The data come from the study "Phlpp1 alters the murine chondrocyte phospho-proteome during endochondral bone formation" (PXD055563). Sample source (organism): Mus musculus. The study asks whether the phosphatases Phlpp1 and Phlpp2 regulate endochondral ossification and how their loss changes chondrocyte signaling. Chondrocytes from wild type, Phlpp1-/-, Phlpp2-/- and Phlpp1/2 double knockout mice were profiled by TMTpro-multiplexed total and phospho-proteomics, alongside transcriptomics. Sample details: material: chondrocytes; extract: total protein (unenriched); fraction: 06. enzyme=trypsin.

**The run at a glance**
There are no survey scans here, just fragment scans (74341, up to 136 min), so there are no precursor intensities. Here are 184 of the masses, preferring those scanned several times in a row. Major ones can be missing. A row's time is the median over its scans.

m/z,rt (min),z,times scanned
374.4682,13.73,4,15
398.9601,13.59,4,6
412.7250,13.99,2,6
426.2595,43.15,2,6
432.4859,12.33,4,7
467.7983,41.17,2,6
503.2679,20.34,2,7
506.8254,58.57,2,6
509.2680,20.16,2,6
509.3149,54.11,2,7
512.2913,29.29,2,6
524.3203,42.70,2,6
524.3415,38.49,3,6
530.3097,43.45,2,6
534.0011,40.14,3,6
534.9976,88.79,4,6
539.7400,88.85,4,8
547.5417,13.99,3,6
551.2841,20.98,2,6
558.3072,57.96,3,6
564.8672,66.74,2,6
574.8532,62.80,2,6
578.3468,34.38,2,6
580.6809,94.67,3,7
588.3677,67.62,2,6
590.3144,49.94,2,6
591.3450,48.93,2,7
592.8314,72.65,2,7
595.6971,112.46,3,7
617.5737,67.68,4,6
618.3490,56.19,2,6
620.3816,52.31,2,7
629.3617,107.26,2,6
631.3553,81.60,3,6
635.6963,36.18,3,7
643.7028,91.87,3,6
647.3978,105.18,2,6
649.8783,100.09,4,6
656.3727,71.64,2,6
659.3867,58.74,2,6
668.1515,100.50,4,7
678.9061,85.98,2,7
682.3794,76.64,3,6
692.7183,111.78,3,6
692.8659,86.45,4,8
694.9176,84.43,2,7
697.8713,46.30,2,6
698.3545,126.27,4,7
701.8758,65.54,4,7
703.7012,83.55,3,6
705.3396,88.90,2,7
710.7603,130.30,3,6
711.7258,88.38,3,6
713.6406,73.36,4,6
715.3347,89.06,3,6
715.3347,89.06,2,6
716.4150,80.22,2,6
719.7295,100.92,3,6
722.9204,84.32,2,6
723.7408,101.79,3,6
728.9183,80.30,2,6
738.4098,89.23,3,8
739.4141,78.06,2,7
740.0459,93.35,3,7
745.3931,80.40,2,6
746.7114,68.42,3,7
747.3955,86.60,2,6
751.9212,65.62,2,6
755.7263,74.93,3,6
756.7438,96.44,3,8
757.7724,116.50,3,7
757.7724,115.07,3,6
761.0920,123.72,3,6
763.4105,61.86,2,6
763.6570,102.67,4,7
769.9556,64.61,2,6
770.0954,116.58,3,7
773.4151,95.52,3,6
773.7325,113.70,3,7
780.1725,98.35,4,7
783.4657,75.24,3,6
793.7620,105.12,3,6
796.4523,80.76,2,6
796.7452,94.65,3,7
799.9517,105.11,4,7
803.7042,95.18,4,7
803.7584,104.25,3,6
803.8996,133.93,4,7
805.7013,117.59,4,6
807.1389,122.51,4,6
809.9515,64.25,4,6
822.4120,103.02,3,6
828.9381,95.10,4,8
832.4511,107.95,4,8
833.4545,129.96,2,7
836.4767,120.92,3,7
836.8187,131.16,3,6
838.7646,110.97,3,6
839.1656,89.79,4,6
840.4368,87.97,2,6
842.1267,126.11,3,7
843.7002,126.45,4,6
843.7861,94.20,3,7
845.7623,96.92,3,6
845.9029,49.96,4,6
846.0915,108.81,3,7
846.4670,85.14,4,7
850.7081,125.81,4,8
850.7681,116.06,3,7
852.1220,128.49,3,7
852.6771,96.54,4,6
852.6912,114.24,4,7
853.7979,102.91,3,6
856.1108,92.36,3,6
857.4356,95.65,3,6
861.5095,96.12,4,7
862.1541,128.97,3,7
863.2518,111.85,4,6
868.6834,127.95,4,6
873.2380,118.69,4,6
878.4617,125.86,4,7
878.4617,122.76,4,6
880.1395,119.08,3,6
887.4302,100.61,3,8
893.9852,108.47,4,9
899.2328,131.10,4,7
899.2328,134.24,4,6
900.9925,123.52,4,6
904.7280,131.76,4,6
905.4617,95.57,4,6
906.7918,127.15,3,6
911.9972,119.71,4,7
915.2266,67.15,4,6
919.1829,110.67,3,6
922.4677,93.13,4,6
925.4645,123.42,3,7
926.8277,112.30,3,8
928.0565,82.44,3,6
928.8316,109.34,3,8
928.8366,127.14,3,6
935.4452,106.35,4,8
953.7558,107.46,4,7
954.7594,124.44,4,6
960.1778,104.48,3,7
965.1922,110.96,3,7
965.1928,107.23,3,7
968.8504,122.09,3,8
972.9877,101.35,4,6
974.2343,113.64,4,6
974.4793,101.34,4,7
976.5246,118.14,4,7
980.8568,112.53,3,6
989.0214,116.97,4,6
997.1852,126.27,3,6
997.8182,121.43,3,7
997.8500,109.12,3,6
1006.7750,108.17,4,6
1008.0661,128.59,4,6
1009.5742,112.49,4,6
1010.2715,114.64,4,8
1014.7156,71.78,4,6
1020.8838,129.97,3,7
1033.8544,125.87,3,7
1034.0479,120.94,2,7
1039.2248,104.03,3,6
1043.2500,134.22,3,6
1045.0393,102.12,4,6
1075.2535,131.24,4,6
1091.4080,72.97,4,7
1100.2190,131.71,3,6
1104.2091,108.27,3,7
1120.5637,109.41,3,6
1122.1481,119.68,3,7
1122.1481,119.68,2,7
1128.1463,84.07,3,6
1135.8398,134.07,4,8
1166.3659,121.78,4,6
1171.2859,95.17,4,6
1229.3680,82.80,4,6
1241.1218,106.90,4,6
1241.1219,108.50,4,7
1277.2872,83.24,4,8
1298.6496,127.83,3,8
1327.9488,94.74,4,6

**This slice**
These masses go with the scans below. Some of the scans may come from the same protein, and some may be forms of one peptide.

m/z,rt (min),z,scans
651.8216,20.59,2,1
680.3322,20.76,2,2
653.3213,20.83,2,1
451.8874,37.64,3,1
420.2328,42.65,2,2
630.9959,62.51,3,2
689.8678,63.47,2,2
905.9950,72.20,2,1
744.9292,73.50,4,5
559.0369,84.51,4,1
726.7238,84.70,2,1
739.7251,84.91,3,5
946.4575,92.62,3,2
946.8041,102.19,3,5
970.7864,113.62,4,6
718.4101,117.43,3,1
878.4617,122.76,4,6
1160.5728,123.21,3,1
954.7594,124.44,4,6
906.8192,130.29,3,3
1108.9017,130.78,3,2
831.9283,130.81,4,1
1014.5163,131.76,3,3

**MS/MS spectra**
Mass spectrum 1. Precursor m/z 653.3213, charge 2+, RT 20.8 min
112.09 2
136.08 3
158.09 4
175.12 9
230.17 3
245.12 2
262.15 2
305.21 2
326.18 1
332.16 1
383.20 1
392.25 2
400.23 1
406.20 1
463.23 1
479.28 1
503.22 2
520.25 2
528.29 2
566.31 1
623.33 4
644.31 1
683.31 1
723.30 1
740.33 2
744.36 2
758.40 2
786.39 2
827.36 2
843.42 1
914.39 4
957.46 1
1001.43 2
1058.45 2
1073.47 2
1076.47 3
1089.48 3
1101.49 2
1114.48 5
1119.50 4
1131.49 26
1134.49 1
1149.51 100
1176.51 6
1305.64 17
Plausible peptides:
  (+304.21)-SSSGYGGGSSR: 99%
Protein: Keratin, type I cytoskeletal 9 (KRT9, P35527, Homo sapiens) (or a close relative), a common contaminant
What each peak is:
R-17 immonium	112.09
Y immonium	136.08
y1-17	158.09
y1	175.12
y2-17	245.12
y2	262.15
whole tag	305.21
y3-17	332.16
b1	392.25
y4	406.20
y5	463.23
b2	479.28
y6-17	503.22
y6	520.25
b3	566.31
b4	623.33
prec-18(2+)	644.31
y7	683.31
y8-17	723.30
y8	740.33
a5	758.40
b5	786.39
y9	827.36
b6	843.42
y10	914.39
b8	957.46
prec	1305.64

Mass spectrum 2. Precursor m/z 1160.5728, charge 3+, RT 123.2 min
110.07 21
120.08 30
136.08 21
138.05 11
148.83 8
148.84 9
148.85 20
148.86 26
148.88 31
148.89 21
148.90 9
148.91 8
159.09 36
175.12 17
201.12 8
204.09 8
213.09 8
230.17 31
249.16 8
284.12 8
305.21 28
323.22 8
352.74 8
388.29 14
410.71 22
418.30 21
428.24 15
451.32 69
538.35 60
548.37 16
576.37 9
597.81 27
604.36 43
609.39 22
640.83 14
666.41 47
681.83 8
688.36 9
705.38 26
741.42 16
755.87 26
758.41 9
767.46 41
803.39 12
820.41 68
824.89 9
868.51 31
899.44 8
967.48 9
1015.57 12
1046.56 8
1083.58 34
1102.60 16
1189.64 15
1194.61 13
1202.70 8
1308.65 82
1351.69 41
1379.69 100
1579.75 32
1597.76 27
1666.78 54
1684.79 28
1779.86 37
Plausible peptides:
  (+304.21)-REDDFLNNAMSSLYSGWSSFTTGASK(+304.21): 99%
Protein: ADP-ribosylation factor GTPase-activating protein 1 (Arfgap1, Q9EPJ9)
What each peak is:
F immonium	120.08
Y immonium	136.08
W immonium	159.09
int. SL	201.12
whole tag	305.21
b4(2+)	410.71
y1	451.32
y2	538.35
b7(2+)	597.81
y3	609.39
y4	666.41
b9-17(2+)	681.83
y10(2+)	688.36
b3	705.38
b10(2+)	755.87
y5	767.46
b4-17	803.39
b4	820.41
y6	868.51
b13(2+)	899.44
b5	967.48
y7	1015.57
y8	1102.60
y9	1189.64
b7	1194.61
b8	1308.65
a9	1351.69
b9	1379.69
b11-18	1579.75
b11	1597.76
b12-18	1666.78
b12	1684.79
b13-18	1779.86

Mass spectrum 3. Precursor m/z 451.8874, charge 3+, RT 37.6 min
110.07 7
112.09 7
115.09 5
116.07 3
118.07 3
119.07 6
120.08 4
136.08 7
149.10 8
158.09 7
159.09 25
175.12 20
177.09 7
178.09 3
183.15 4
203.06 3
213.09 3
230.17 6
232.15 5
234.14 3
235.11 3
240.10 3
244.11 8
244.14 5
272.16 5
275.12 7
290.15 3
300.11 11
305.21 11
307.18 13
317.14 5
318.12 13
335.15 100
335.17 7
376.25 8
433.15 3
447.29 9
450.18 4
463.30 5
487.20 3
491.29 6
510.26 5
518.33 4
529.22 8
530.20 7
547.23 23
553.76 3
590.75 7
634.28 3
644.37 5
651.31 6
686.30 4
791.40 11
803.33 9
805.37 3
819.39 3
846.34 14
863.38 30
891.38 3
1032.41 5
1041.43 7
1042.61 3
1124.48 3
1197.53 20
Plausible peptides:
  (+304.21)-WC(+57.02)RPDC(+57.02)R: 99%
Protein: Keratin-associated protein 9-3 (Krtap9-3, Q3V2C1) (or a close relative), a common contaminant
What each peak is:
R-17 immonium	112.09
y1-17	158.09
W immonium	159.09
y1	175.12
int. PD	213.09
whole tag	305.21
y2-18	317.14
y2-17	318.12
y2	335.15
y3-17	433.15
y3	450.18
a1	463.30
b1	491.29
b5(2+)	510.26
y4-18	529.22
y4-17	530.20
y4	547.23
y5-17	686.30
y6-17	846.34

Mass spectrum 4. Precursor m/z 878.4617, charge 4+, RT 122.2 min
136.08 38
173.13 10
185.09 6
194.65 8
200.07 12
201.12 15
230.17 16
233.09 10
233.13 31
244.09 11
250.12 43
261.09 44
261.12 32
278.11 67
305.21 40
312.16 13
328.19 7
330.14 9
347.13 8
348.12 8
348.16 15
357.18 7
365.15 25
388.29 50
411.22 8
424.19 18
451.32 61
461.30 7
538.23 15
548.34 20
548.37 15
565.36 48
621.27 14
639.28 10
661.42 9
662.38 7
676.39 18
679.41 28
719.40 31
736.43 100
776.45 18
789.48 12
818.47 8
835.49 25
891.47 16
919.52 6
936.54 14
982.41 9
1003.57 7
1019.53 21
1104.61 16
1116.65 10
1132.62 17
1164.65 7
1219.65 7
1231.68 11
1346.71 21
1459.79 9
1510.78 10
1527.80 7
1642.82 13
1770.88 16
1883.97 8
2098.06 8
Plausible peptides:
  NYSPYYNTIDDLK(+304.21)DQIVDLTVGNNK(+304.21): 90%
Protein: Keratin, type I cytoskeletal 9 (KRT9, P35527, Homo sapiens) (or a close relative), a common contaminant
What each peak is:
Y immonium	136.08
int. TV-28	173.13
int. SP	185.09
int. TV	201.12
int. PY-28	233.13
int. DQ	244.09
a2	250.12
b2-17	261.09
int. PY	261.12
b2	278.11
whole tag	305.21
int. IVD	328.19
int. YSP-18	330.14
b3-18	347.13
b3-17	348.12
int. YSP	348.16
int. DQI	357.18
b3	365.15
int. PYY	424.19
y1	451.32
int. PYYN	538.23
y2-17	548.34
y2	565.36
int. PYYNT	639.28
int. DLK(+304.21)	661.42
y3-17	662.38
int. K(+304.21)DQ	676.39
y3	679.41
y4-17	719.40
y4	736.43
int. DDLK(+304.21)	776.45
int. LK(+304.21)DQ	789.48
y5-17	818.47
y5	835.49
y6-17	919.52
y6	936.54
y8	1164.65

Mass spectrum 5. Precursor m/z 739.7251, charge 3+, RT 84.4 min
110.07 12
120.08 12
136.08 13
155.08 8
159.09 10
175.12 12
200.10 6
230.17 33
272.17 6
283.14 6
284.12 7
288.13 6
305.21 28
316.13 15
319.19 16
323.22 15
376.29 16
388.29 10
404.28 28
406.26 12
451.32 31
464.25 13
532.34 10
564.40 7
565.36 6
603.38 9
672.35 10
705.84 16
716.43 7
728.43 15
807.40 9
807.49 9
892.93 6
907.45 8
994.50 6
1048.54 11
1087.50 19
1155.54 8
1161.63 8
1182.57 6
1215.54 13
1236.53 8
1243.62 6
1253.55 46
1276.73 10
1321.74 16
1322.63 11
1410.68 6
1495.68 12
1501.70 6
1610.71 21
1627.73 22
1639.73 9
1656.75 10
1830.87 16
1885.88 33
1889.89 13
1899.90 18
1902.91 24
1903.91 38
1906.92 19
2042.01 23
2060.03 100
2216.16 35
Plausible peptides:
  (+304.21)-VQALEEANNDLENK(+304.21), carrying a sodium ion in place of a proton (+21.982 Da) at an undetermined site: 75%
Protein: Keratin, type I cytoskeletal 9 (KRT9, P35527, Homo sapiens) (or a close relative), a common contaminant, if the peptide is right
What each peak is:
whole tag	305.21
a1	376.29
b1	404.28
y1	451.32
b2	532.34
y2	565.36
b3	603.38
y4	807.49
y13(2+)	907.45
y8	1243.62
b10	1410.68
y10	1501.70

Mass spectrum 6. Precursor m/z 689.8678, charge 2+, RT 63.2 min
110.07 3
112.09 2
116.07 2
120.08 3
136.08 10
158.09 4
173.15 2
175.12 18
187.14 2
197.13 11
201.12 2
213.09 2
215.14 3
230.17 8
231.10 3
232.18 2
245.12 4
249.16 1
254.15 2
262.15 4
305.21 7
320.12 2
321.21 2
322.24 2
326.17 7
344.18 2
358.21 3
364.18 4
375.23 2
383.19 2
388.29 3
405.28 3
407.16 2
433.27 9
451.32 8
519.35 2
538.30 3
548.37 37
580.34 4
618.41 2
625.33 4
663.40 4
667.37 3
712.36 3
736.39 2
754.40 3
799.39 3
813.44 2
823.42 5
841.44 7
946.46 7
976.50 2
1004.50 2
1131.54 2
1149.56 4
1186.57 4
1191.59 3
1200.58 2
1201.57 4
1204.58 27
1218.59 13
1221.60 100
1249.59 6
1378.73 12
Plausible peptides:
  (+304.21)-QFSSSYLSR: 99%
Protein: Keratin, type I cytoskeletal 9 (KRT9, P35527, Homo sapiens) (or a close relative), a common contaminant
What each peak is:
R-17 immonium	112.09
F immonium	120.08
Y immonium	136.08
y1-17	158.09
y1	175.12
y2-17	245.12
y2	262.15
whole tag	305.21
y3-17	358.21
y3	375.23
a1	405.28
b1	433.27
y4	538.30
b2	580.34
y5	625.33
b3	667.37
y6	712.36
b4-18	736.39
b4	754.40
y7	799.39
a5	813.44
b5-18	823.42
b5	841.44
y8	946.46
a6	976.50
b6	1004.50
prec	1378.73

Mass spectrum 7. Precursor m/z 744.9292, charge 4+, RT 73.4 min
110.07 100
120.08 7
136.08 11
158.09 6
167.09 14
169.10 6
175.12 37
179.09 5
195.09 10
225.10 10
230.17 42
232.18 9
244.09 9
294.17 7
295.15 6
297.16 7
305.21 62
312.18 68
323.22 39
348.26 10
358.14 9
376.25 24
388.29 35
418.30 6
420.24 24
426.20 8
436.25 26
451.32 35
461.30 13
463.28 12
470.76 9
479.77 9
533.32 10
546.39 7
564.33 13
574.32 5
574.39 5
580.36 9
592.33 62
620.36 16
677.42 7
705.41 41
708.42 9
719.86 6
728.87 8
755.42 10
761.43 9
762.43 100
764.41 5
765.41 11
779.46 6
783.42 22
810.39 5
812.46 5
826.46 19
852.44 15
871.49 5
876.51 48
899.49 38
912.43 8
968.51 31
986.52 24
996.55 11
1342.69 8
Plausible peptides:
  (+304.21)-ASELGHSLNENVLK(+304.21)PAQEK(+304.21): 99%
Protein: ADP-ribosylation factor GTPase-activating protein 1 (Arfgap1, Q9EPJ9)
What each peak is:
H immonium	110.07
int. GH-28	167.09
int. PA	169.10
int. GH	195.09
int. HS	225.10
int. NE	244.09
int. PAQ	297.16
whole tag	305.21
a1	348.26
int. NEN	358.14
b1	376.25
int. PAQE	426.20
y1	451.32
b2	463.28
int. LK(+304.21)	546.39
a3	564.33
b3-18	574.32
y2	580.36
b3	592.33
a4	677.42
b4	705.41
y3	708.42
b11-18(2+)	719.86
b11(2+)	728.87
b5	762.43
y4	779.46
a6	871.49
y5	876.51
b6	899.49
b7-18	968.51
b7	986.52
b10	1342.69

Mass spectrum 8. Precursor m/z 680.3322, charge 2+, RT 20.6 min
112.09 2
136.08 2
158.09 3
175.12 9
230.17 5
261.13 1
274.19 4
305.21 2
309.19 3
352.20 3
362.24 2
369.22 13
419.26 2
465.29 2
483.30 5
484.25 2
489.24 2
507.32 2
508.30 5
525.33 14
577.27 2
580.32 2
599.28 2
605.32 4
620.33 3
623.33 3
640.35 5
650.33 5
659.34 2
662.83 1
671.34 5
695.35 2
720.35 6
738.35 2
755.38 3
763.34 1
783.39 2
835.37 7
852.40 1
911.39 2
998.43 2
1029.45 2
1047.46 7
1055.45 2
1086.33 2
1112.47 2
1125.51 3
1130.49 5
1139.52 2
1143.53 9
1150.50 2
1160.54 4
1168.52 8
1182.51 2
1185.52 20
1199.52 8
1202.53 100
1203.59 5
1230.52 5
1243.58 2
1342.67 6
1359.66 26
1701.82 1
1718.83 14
Plausible peptides:
  (+304.21)-GSGGGYGGGSGSR: 85%
Protein: Keratin, type I cytoskeletal 9 (KRT9, P35527, Homo sapiens) (or a close relative), a common contaminant
What each peak is:
R-17 immonium	112.09
Y immonium	136.08
y1-17	158.09
y1	175.12
whole tag	305.21
b1	362.24
y7	577.27
b5	620.33
b6	783.39
y11	911.39
y12	998.43
prec	1359.66

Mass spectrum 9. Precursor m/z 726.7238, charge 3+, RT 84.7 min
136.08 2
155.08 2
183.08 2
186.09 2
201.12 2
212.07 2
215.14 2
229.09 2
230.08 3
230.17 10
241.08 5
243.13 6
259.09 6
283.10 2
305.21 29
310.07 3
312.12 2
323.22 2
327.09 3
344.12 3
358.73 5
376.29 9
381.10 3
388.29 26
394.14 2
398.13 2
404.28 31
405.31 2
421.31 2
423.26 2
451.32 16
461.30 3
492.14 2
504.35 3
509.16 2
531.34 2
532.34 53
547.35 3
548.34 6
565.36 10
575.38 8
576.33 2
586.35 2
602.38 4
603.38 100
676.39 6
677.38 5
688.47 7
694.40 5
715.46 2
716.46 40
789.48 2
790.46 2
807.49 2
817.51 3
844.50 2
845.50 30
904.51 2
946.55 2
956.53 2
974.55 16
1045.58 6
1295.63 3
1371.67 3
Plausible peptides: no peptide assigned

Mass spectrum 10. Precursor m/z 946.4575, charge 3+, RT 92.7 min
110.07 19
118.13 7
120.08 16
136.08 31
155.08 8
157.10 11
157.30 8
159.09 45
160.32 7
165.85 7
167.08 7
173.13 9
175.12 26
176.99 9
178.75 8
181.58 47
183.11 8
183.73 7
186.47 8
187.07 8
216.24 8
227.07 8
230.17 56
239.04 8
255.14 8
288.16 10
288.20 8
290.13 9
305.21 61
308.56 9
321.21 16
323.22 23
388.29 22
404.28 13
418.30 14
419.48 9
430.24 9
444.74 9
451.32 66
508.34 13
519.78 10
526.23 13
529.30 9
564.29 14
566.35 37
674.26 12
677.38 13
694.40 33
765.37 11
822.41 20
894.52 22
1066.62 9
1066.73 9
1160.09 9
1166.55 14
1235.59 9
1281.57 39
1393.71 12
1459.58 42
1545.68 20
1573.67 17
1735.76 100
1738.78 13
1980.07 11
Plausible peptides:
  FREFLETQDDYEPSWSLQDK(+304.21): 90%
Protein: ADP-ribosylation factor GTPase-activating protein 1 (Arfgap1, Q9EPJ9)
What each peak is:
F immonium	120.08
Y immonium	136.08
W immonium	159.09
whole tag	305.21
y1	451.32
y2	566.35
y3-17	677.38
y3	694.40
b6	822.41
y5	894.52
b9	1166.55
b10	1281.57
a12	1545.68
b12	1573.67

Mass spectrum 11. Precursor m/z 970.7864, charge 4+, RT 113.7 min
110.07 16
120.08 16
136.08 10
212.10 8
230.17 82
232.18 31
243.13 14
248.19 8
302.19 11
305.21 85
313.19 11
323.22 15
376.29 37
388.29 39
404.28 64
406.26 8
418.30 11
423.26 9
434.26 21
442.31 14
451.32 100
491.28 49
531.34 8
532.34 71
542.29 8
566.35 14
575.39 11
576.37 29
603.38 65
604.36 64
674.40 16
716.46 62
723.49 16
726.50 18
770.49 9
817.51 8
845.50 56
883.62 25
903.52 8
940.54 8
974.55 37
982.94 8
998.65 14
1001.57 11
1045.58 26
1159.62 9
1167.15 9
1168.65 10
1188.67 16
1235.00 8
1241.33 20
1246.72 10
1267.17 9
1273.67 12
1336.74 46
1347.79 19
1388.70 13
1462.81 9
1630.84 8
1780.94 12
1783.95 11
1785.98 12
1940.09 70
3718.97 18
Plausible peptides:
  (+304.21)-VQALEEANNDLENK(+304.21)IQDWYDK(+304.21)K(+304.21): 99%
Protein: Keratin, type I cytoskeletal 9 (KRT9, P35527, Homo sapiens) (or a close relative), a common contaminant
What each peak is:
Y immonium	136.08
int. LE	243.13
whole tag	305.21
int. QAL	313.19
a1	376.29
b1	404.28
y2(2+)	442.31
y1	451.32
b2	532.34
a3	575.39
b3	603.38
y5(2+)	674.40
b4	716.46
a5	817.51
b5	845.50
y2	883.62
b6	974.55
y3	998.65
b7	1045.58
b8	1159.62
y12(2+)	1246.72
b17(2+)	1267.17
b9	1273.67
y5	1347.79
b10	1388.70
y6	1462.81

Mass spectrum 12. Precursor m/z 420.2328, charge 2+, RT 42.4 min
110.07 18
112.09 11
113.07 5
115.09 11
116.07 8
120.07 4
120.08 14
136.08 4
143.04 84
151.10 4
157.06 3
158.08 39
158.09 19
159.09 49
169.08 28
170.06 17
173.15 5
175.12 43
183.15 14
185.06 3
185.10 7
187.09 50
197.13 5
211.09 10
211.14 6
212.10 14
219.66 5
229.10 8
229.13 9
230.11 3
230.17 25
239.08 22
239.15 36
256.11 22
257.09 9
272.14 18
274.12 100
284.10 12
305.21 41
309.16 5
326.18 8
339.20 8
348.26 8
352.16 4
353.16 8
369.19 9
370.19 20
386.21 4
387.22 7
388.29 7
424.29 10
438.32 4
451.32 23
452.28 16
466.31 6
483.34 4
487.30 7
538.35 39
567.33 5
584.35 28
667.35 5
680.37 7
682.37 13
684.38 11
Plausible peptides: no peptide assigned

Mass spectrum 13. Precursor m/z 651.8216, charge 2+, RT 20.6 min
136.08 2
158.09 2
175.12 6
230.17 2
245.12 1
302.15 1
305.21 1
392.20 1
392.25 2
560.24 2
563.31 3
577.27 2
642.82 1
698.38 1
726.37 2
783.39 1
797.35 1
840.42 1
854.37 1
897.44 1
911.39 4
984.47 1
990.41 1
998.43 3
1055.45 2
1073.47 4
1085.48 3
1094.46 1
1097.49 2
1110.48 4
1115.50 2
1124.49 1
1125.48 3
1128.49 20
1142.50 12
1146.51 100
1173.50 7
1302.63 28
Against scan 8, the neutral mass is about 57.02 Da lighter. Recurring here: scan 8's y1, y7 and y11. Shifted by that mass: that scan's b5 to 563.31 (b4 here), b6 to 726.37 (b5 here).
Plausible peptides:
  (+304.21)-SGGGYGGGSGSR: 90%
Protein: Keratin, type I cytoskeletal 9 (KRT9, P35527, Homo sapiens) (or a close relative), a common contaminant
What each peak is:
Y immonium	136.08
y1-17	158.09
y1	175.12
y2-17	245.12
y3-17	302.15
whole tag	305.21
b1	392.25
y7-17	560.24
b4	563.31
y7	577.27
prec-18(2+)	642.82
a5	698.38
b5	726.37
b6	783.39
y9	797.35
b7	840.42
y10	854.37
b8	897.44
y11	911.39
b9	984.47
prec	1302.63

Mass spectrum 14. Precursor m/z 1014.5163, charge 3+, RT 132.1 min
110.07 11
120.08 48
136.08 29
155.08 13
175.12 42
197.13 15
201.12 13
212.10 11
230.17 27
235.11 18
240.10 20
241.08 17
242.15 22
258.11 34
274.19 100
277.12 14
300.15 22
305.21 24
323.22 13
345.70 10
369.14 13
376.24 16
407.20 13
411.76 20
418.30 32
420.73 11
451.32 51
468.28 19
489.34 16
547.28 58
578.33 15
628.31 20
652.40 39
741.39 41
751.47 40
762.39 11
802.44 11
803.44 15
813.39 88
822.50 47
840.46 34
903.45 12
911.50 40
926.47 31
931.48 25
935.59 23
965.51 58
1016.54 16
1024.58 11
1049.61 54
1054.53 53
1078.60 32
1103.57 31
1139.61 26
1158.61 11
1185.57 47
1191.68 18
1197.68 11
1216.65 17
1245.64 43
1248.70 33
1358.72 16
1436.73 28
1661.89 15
Plausible peptides:
  (+304.21)-YC(+57.02)GQLQMIQEQISNLEAQITDVR: 99%
Protein: Keratin, type I cytoskeletal 9 (KRT9, P35527, Homo sapiens) (or a close relative), a common contaminant
What each peak is:
Y immonium	136.08
y1	175.12
y2	274.19
whole tag	305.21
b1	468.28
b2	628.31
y7	802.44
b4	813.39
b5	926.47
y8	931.48
b6	1054.53
y10	1158.61
b7	1185.57
y11	1245.64
y12	1358.72

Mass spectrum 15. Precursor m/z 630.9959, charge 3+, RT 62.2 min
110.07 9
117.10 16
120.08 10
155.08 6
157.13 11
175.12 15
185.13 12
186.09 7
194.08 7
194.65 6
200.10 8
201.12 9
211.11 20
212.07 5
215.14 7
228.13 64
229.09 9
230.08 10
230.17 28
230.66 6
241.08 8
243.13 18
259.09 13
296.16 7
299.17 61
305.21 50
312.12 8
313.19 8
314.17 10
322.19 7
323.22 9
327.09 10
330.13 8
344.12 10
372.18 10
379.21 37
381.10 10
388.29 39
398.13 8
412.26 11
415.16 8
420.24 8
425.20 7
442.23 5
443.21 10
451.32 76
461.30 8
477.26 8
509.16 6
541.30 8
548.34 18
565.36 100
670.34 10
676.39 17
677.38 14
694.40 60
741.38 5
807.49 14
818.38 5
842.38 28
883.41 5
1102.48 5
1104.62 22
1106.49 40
Plausible peptides:
  VQALEEANNDLENK(+304.21): 99%
Protein: Keratin, type I cytoskeletal 9 (KRT9, P35527, Homo sapiens) (or a close relative), a common contaminant
What each peak is:
int. AL-28	157.13
int. AL	185.13
int. AN	186.09
int. QA	200.10
b2-17	211.11
int. LE-28	215.14
b2	228.13
int. NN	229.09
int. ND	230.08
int. EE-18	241.08
int. LE	243.13
int. EE	259.09
int. ALE-18	296.16
b3	299.17
whole tag	305.21
int. EEA-18	312.12
int. QAL	313.19
int. ALE	314.17
int. EEA	330.13
int. NND	344.12
int. LEE	372.18
b4	412.26
int. ANND	415.16
int. QALE	442.23
int. ALEE	443.21
y1	451.32
b5	541.30
y2-17	548.34
y2	565.36
b6	670.34
y3-18	676.39
y3-17	677.38
y3	694.40
b7	741.38
y4	807.49

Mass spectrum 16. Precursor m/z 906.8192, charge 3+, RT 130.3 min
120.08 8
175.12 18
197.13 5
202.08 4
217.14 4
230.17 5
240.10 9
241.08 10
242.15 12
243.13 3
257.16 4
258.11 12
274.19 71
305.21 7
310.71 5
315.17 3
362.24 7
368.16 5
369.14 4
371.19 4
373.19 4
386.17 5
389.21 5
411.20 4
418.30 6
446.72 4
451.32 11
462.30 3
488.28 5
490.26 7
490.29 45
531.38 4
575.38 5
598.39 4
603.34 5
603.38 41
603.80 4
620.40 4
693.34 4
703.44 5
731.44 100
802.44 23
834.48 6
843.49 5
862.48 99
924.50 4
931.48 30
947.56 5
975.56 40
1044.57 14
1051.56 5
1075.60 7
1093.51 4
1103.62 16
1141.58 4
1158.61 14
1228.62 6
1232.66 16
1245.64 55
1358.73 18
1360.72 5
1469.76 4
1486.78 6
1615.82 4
Compared with scan 14, this peptide measures about 323.09 Da lighter. Shared peaks include that scan's y1, y2, y7, y8, y10, y11 and y12. Shifted by that mass: scan 14's b4 to 490.29 (b2 here), b5 to 603.38 (b3 here), b6 to 731.44 (b4 here), b7 to 862.48 (b5 here).
Plausible peptides:
  (+304.21)-GQLQMIQEQISNLEAQITDVR: 99%
Protein: Keratin, type I cytoskeletal 9 (KRT9, P35527, Homo sapiens) (or a close relative), a common contaminant
What each peak is:
y1	175.12
int. SN	202.08
int. QE-18	240.10
int. QL	242.15
int. LE	243.13
y2-17	257.16
int. QE	258.11
y2	274.19
whole tag	305.21
int. ISN	315.17
b1	362.24
int. QEQ-18	368.16
int. IQE	371.19
int. LQM	373.19
int. QEQ	386.17
y3	389.21
a2	462.30
y4	490.26
b2	490.29
a3	575.38
y5	603.34
b3	603.38
a4	703.44
b4	731.44
y7	802.44
a5	834.48
b5	862.48
y8	931.48
a6	947.56
b6	975.56
y9	1044.57
b7	1103.62
y10-17	1141.58
y10	1158.61
y11-17	1228.62
b8	1232.66
y11	1245.64
y12	1358.73
b9	1360.72
y13-17	1469.76
y13	1486.78
y14	1615.82

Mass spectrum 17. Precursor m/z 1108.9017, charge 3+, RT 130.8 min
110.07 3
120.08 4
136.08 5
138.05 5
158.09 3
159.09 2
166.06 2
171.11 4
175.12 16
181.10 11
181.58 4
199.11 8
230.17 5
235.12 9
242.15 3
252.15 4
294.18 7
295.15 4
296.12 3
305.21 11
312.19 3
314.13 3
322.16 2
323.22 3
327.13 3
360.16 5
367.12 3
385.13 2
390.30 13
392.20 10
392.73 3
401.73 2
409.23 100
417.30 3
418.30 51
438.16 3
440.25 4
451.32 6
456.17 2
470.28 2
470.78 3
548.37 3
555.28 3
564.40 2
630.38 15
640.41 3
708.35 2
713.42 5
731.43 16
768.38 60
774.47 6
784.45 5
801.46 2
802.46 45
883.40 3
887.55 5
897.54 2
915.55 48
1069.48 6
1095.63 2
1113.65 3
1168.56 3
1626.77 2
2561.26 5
Plausible peptides:
  (+304.21)-LPDTALPTLQN(+0.98)GTAVMDLVWDPFDPHR: 85%
  (+304.21)-LPDTALPTLQ(+0.98)NGTAVMDLVWDPFDPHR: 5%
Protein: Coronin-7 (Coro7, Q9D2V7)
What each peak is (first sequence):
H immonium	110.07
F immonium	120.08
y1-17	158.09
W immonium	159.09
int. AV	171.11
y1	175.12
int. PT-18	181.10
int. PT	199.11
int. PH	235.12
int. LQ	242.15
int. LPT-18	294.18
y2-17	295.15
int. PDT-18	296.12
whole tag	305.21
int. LPT	312.19
int. PDT	314.13
int. MDL	360.16
a1	390.30
y3-17	392.20
y3	409.23
b1	418.30
int. PTLQ	440.25
int. PTLQN(+0.98)	555.28
b3	630.38
b4-18	713.42
b4	731.43
y6	768.38
a5	774.47
b5-18	784.45
b5	802.46
y7	883.40
a6	887.55
b6-18	897.54
b6	915.55
y8	1069.48
b8-18	1095.63
b8	1113.65
y9	1168.56
y13	1626.77

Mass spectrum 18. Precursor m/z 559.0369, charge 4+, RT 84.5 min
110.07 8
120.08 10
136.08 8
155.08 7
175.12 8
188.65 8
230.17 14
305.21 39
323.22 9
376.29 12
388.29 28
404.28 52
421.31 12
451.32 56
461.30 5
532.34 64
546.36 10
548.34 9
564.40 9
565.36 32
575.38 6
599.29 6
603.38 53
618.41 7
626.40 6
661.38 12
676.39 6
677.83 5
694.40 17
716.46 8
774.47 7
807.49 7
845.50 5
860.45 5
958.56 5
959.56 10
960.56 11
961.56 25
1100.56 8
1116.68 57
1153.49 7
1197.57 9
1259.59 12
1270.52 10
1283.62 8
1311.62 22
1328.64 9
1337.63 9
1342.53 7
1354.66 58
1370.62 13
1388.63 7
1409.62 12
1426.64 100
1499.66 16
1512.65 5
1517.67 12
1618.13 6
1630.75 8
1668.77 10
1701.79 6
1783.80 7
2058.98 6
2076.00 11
Compared with scan 15, the neutral mass is about 342.15 Da heavier. The peaks in common include scan 15's y1, y2, y3 and y4.
Plausible peptides:
  (+304.21)-VQALEEANNDLENK(+304.21) with a calcium ion in place of two protons (+37.947 Da); the site is not settled: 90%
Protein: Keratin, type I cytoskeletal 9 (KRT9, P35527, Homo sapiens) (or a close relative), a common contaminant
What each peak is:
whole tag	305.21
a1	376.29
b1	404.28
y1	451.32
b2	532.34
y2-17	548.34
y2	565.36
a3	575.38
b3	603.38
y3-18	676.39
y3	694.40
b4	716.46
y4	807.49
b5	845.50
b8	1197.57
a9	1283.62
b9	1311.62
y9-18	1370.62
y9	1388.63
b10-17	1409.62
b10	1426.64
y10-18	1499.66
y10	1517.67
y11	1630.75
b12	1668.77
y12	1701.79

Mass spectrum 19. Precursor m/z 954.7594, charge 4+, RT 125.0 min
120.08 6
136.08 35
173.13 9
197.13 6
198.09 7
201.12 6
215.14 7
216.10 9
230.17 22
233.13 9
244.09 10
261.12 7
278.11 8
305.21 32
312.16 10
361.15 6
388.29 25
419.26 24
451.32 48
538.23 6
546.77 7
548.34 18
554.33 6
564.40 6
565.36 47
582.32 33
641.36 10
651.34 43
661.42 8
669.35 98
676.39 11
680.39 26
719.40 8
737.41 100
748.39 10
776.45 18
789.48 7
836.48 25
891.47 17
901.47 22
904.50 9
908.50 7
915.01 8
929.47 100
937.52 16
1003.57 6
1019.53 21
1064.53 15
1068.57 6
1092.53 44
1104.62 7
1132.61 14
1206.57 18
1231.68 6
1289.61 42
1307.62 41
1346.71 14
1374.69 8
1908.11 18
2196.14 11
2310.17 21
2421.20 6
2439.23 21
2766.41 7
Plausible peptides:
  (+304.21)-NYSPYYNTIDDLK(+304.21)DQIVDLTVGN(+0.98)NK(+304.21): 99%
Protein: Keratin, type I cytoskeletal 9 (KRT9, P35527, Homo sapiens) (or a close relative), a common contaminant
What each peak is:
Y immonium	136.08
int. TV-28	173.13
int. TI-18	197.13
int. NT-18	198.09
int. TV	201.12
int. TI	215.14
int. NT	216.10
int. PY-28	233.13
int. DQ	244.09
int. PY	261.12
int. YN	278.11
whole tag	305.21
b1	419.26
y1	451.32
int. PYYN	538.23
y2-17	548.34
a2	554.33
y2	565.36
b2	582.32
a3	641.36
b3-18	651.34
int. DLK(+304.21)	661.42
b3	669.35
int. K(+304.21)DQ	676.39
y3	680.39
y4-18	719.40
y4	737.41
b4-18	748.39
int. DDLK(+304.21)	776.45
int. LK(+304.21)DQ	789.48
y5	836.48
a5	901.47
b5	929.47
y6	937.52
a6	1064.53
b6	1092.53
b7	1206.57
b8-18	1289.61
b8	1307.62
b13	2196.14
b15-18	2421.20
b15	2439.23
b18	2766.41

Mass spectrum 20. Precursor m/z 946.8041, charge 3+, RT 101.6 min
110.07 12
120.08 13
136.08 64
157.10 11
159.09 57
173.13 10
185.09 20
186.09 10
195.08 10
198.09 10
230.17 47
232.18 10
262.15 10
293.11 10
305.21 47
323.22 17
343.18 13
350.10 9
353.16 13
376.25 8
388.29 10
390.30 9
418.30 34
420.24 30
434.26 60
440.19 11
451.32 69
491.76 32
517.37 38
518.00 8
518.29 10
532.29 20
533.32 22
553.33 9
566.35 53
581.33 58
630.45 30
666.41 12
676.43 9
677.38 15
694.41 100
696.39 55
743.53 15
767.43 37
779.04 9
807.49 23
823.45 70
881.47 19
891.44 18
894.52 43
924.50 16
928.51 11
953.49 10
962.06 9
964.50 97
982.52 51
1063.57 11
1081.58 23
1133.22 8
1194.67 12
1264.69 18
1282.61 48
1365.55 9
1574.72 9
Compared with scan 10, this peptide measures about 1.04 Da heavier. Recurring here: that scan's y1, y2 and y5. Moved by the same mass: scan 10's b6 to 823.45 (b4 here), b10 to 1282.61 (b8 here), b12 to 1574.72 (b10 here).
Plausible peptides:
  (+304.21)-EFLETQDDYEPSWSLQDK(+304.21): 99%
Protein: ADP-ribosylation factor GTPase-activating protein 1 (Arfgap1, Q9EPJ9)
What each peak is:
F immonium	120.08
Y immonium	136.08
int. PS-28	157.10
W immonium	159.09
int. PS	185.09
int. YE	293.11
whole tag	305.21
b1	434.26
y1	451.32
y6-17(2+)	532.29
a2	553.33
y2	566.35
b2	581.33
a3	666.41
y3-17	677.38
b3	694.41
y4	807.49
b4	823.45
y5	894.52
b5	924.50
y6-17	1063.57
y8	1264.69
b8	1282.61
b10	1574.72

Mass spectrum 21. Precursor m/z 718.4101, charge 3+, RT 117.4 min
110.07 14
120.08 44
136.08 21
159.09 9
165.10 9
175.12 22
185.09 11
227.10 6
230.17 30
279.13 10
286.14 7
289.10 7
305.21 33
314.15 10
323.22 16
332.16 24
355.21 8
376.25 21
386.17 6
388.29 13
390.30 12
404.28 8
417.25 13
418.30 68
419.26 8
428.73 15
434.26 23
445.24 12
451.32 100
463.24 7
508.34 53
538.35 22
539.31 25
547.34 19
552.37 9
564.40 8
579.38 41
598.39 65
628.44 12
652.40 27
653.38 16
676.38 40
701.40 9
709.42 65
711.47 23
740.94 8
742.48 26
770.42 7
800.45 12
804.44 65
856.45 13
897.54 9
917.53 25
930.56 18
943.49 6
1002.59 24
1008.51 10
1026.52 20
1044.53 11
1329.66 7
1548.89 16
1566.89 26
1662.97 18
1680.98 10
Plausible peptides:
  (+304.21)-AYLGM(+15.99)STLGDLIFK(+304.21): 99%
Protein: Symplekin (Sympk, Q80X82)
What each peak is:
F immonium	120.08
Y immonium	136.08
int. LGD	286.14
whole tag	305.21
b1	376.25
y1	451.32
b2	539.31
y2	598.39
b3	652.40
b4	709.42
y3	711.47
b5	856.45
b6	943.49
b7-18	1026.52
b7	1044.53
b10	1329.66

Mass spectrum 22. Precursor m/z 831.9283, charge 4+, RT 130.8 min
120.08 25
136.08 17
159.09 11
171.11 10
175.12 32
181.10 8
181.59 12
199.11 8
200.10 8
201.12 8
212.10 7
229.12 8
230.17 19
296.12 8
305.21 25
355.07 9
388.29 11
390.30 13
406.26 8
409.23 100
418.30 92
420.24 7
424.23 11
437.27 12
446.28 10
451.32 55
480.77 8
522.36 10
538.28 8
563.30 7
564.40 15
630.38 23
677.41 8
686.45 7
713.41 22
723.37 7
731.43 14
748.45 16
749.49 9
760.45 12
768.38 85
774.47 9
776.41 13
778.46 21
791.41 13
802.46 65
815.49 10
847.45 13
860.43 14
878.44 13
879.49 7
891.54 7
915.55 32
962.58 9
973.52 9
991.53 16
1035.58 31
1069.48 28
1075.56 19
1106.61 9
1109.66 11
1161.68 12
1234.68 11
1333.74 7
Same neutral mass as scan 17, in a different charge state and at about the same time. Shared peaks include that scan's b3, b4, b5, b6, y1, y3, y6 and y8.
Plausible peptides:
  (+304.21)-LPDTALPTLQN(+0.98)GTAVMDLVWDPFDPHR: 85%
Protein: Coronin-7 (Coro7, Q9D2V7)
What each peak is:
F immonium	120.08
W immonium	159.09
int. AV	171.11
y1	175.12
int. PT-18	181.10
int. PT	199.11
int. DL-28	201.12
int. DL	229.12
whole tag	305.21
a1	390.30
y3	409.23
b1	418.30
b3	630.38
b4-18	713.41
b4	731.43
y6	768.38
a5	774.47
b5	802.46
b6	915.55
y8	1069.48

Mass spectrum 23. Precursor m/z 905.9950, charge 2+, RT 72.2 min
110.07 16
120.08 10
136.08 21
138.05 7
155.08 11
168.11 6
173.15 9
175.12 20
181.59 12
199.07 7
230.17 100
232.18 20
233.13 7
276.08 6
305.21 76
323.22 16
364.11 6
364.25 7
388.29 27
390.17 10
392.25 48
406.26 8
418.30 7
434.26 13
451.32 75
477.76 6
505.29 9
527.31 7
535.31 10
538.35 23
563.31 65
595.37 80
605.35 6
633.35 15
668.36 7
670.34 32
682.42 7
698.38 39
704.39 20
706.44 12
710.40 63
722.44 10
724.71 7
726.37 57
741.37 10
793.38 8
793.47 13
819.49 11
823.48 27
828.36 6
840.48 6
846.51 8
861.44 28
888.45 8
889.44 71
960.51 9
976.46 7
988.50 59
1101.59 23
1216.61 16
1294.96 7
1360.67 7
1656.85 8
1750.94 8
Plausible peptides:
  (+304.21)-SGNYYVLN(+0.98)GSK(+304.21): 99%
Protein: Short/branched chain specific acyl-CoA dehydrogenase, mitochondrial (Acadsb, Q9DBL1)
What each peak is:
Y immonium	136.08
whole tag	305.21
a1	364.25
b1	392.25
y1	451.32
a3	535.31
y2	538.35
b3	563.31
y3	595.37
a4	698.38
y4	710.40
b4	726.37
y5	823.48
a5	861.44
b5	889.44
a6	960.51
b6	988.50
b7	1101.59
b8	1216.61
b10	1360.67

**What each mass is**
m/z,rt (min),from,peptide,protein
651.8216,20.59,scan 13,(+304.21)-SGGGYGGGSGSR,"KRT9 of Homo sapiens (or a close relative), a contaminant"
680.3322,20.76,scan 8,(+304.21)-GSGGGYGGGSGSR,"KRT9 of Homo sapiens (or a close relative), a contaminant"
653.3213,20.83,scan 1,(+304.21)-SSSGYGGGSSR,"KRT9 of Homo sapiens (or a close relative), a contaminant"
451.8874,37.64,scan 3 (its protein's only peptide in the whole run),(+304.21)-WC(+57.02)RPDC(+57.02)R,"Krtap9-3 (or a close relative), a contaminant (rests on one peptide)"
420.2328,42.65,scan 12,not assigned,-
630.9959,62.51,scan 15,VQALEEANNDLENK(+304.21),"KRT9 of Homo sapiens (or a close relative), a contaminant"
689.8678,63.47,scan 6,(+304.21)-QFSSSYLSR,"KRT9 of Homo sapiens (or a close relative), a contaminant"
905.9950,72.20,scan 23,(+304.21)-SGNYYVLN(+0.98)GSK(+304.21),Acadsb
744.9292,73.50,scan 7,(+304.21)-ASELGHSLNENVLK(+304.21)PAQEK(+304.21),Arfgap1
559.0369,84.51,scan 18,(+304.21)-VQALEEANNDLENK(+304.21) with a calcium ion in place of two protons (+37.947 Da); the site is not settled,"KRT9 of Homo sapiens (or a close relative), a contaminant"
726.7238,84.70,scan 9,not assigned,-
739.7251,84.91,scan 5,"(+304.21)-VQALEEANNDLENK(+304.21) plus a sodium ion in place of a proton (+21.982 Da), site not determined (uncertain)","KRT9 of Homo sapiens (or a close relative), a contaminant, if the peptide is right"
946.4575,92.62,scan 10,FREFLETQDDYEPSWSLQDK(+304.21),Arfgap1
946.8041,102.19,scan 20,(+304.21)-EFLETQDDYEPSWSLQDK(+304.21),Arfgap1
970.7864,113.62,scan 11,(+304.21)-VQALEEANNDLENK(+304.21)IQDWYDK(+304.21)K(+304.21),"KRT9 of Homo sapiens (or a close relative), a contaminant"
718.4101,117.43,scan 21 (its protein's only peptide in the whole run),(+304.21)-AYLGM(+15.99)STLGDLIFK(+304.21),Sympk (rests on one peptide)
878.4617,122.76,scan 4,NYSPYYNTIDDLK(+304.21)DQIVDLTVGNNK(+304.21),"KRT9 of Homo sapiens (or a close relative), a contaminant"
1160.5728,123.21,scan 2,(+304.21)-REDDFLNNAMSSLYSGWSSFTTGASK(+304.21),Arfgap1
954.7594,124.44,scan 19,(+304.21)-NYSPYYNTIDDLK(+304.21)DQIVDLTVGN(+0.98)NK(+304.21),"KRT9 of Homo sapiens (or a close relative), a contaminant"
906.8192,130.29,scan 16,(+304.21)-GQLQMIQEQISNLEAQITDVR,"KRT9 of Homo sapiens (or a close relative), a contaminant"
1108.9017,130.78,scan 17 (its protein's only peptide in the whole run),(+304.21)-LPDTALPTLQN(+0.98)GTAVMDLVWDPFDPHR,Coro7 (rests on one peptide)
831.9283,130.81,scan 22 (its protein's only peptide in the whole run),(+304.21)-LPDTALPTLQN(+0.98)GTAVMDLVWDPFDPHR,Coro7 (rests on one peptide)
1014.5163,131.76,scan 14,(+304.21)-YC(+57.02)GQLQMIQEQISNLEAQITDVR,"KRT9 of Homo sapiens (or a close relative), a contaminant"

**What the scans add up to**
- Scans 1, 4, 6, 8, 11, 13, 14, 15, 16, 18 and 19: 9 peptides of Keratin, type I cytoskeletal 9 (KRT9, P35527, Homo sapiens), a common contaminant. These scans cover residues 5-13, 49-59, 171-192, 200-224, 405-427 and 501-513 of its 623 residues. Scan 5 may belong here too.
- Scans 2, 7, 10 and 20: 4 peptides of ADP-ribosylation factor GTPase-activating protein 1 (Arfgap1, Q9EPJ9). These scans cover residues 83-102, 195-220 and 240-258 of its 414 residues.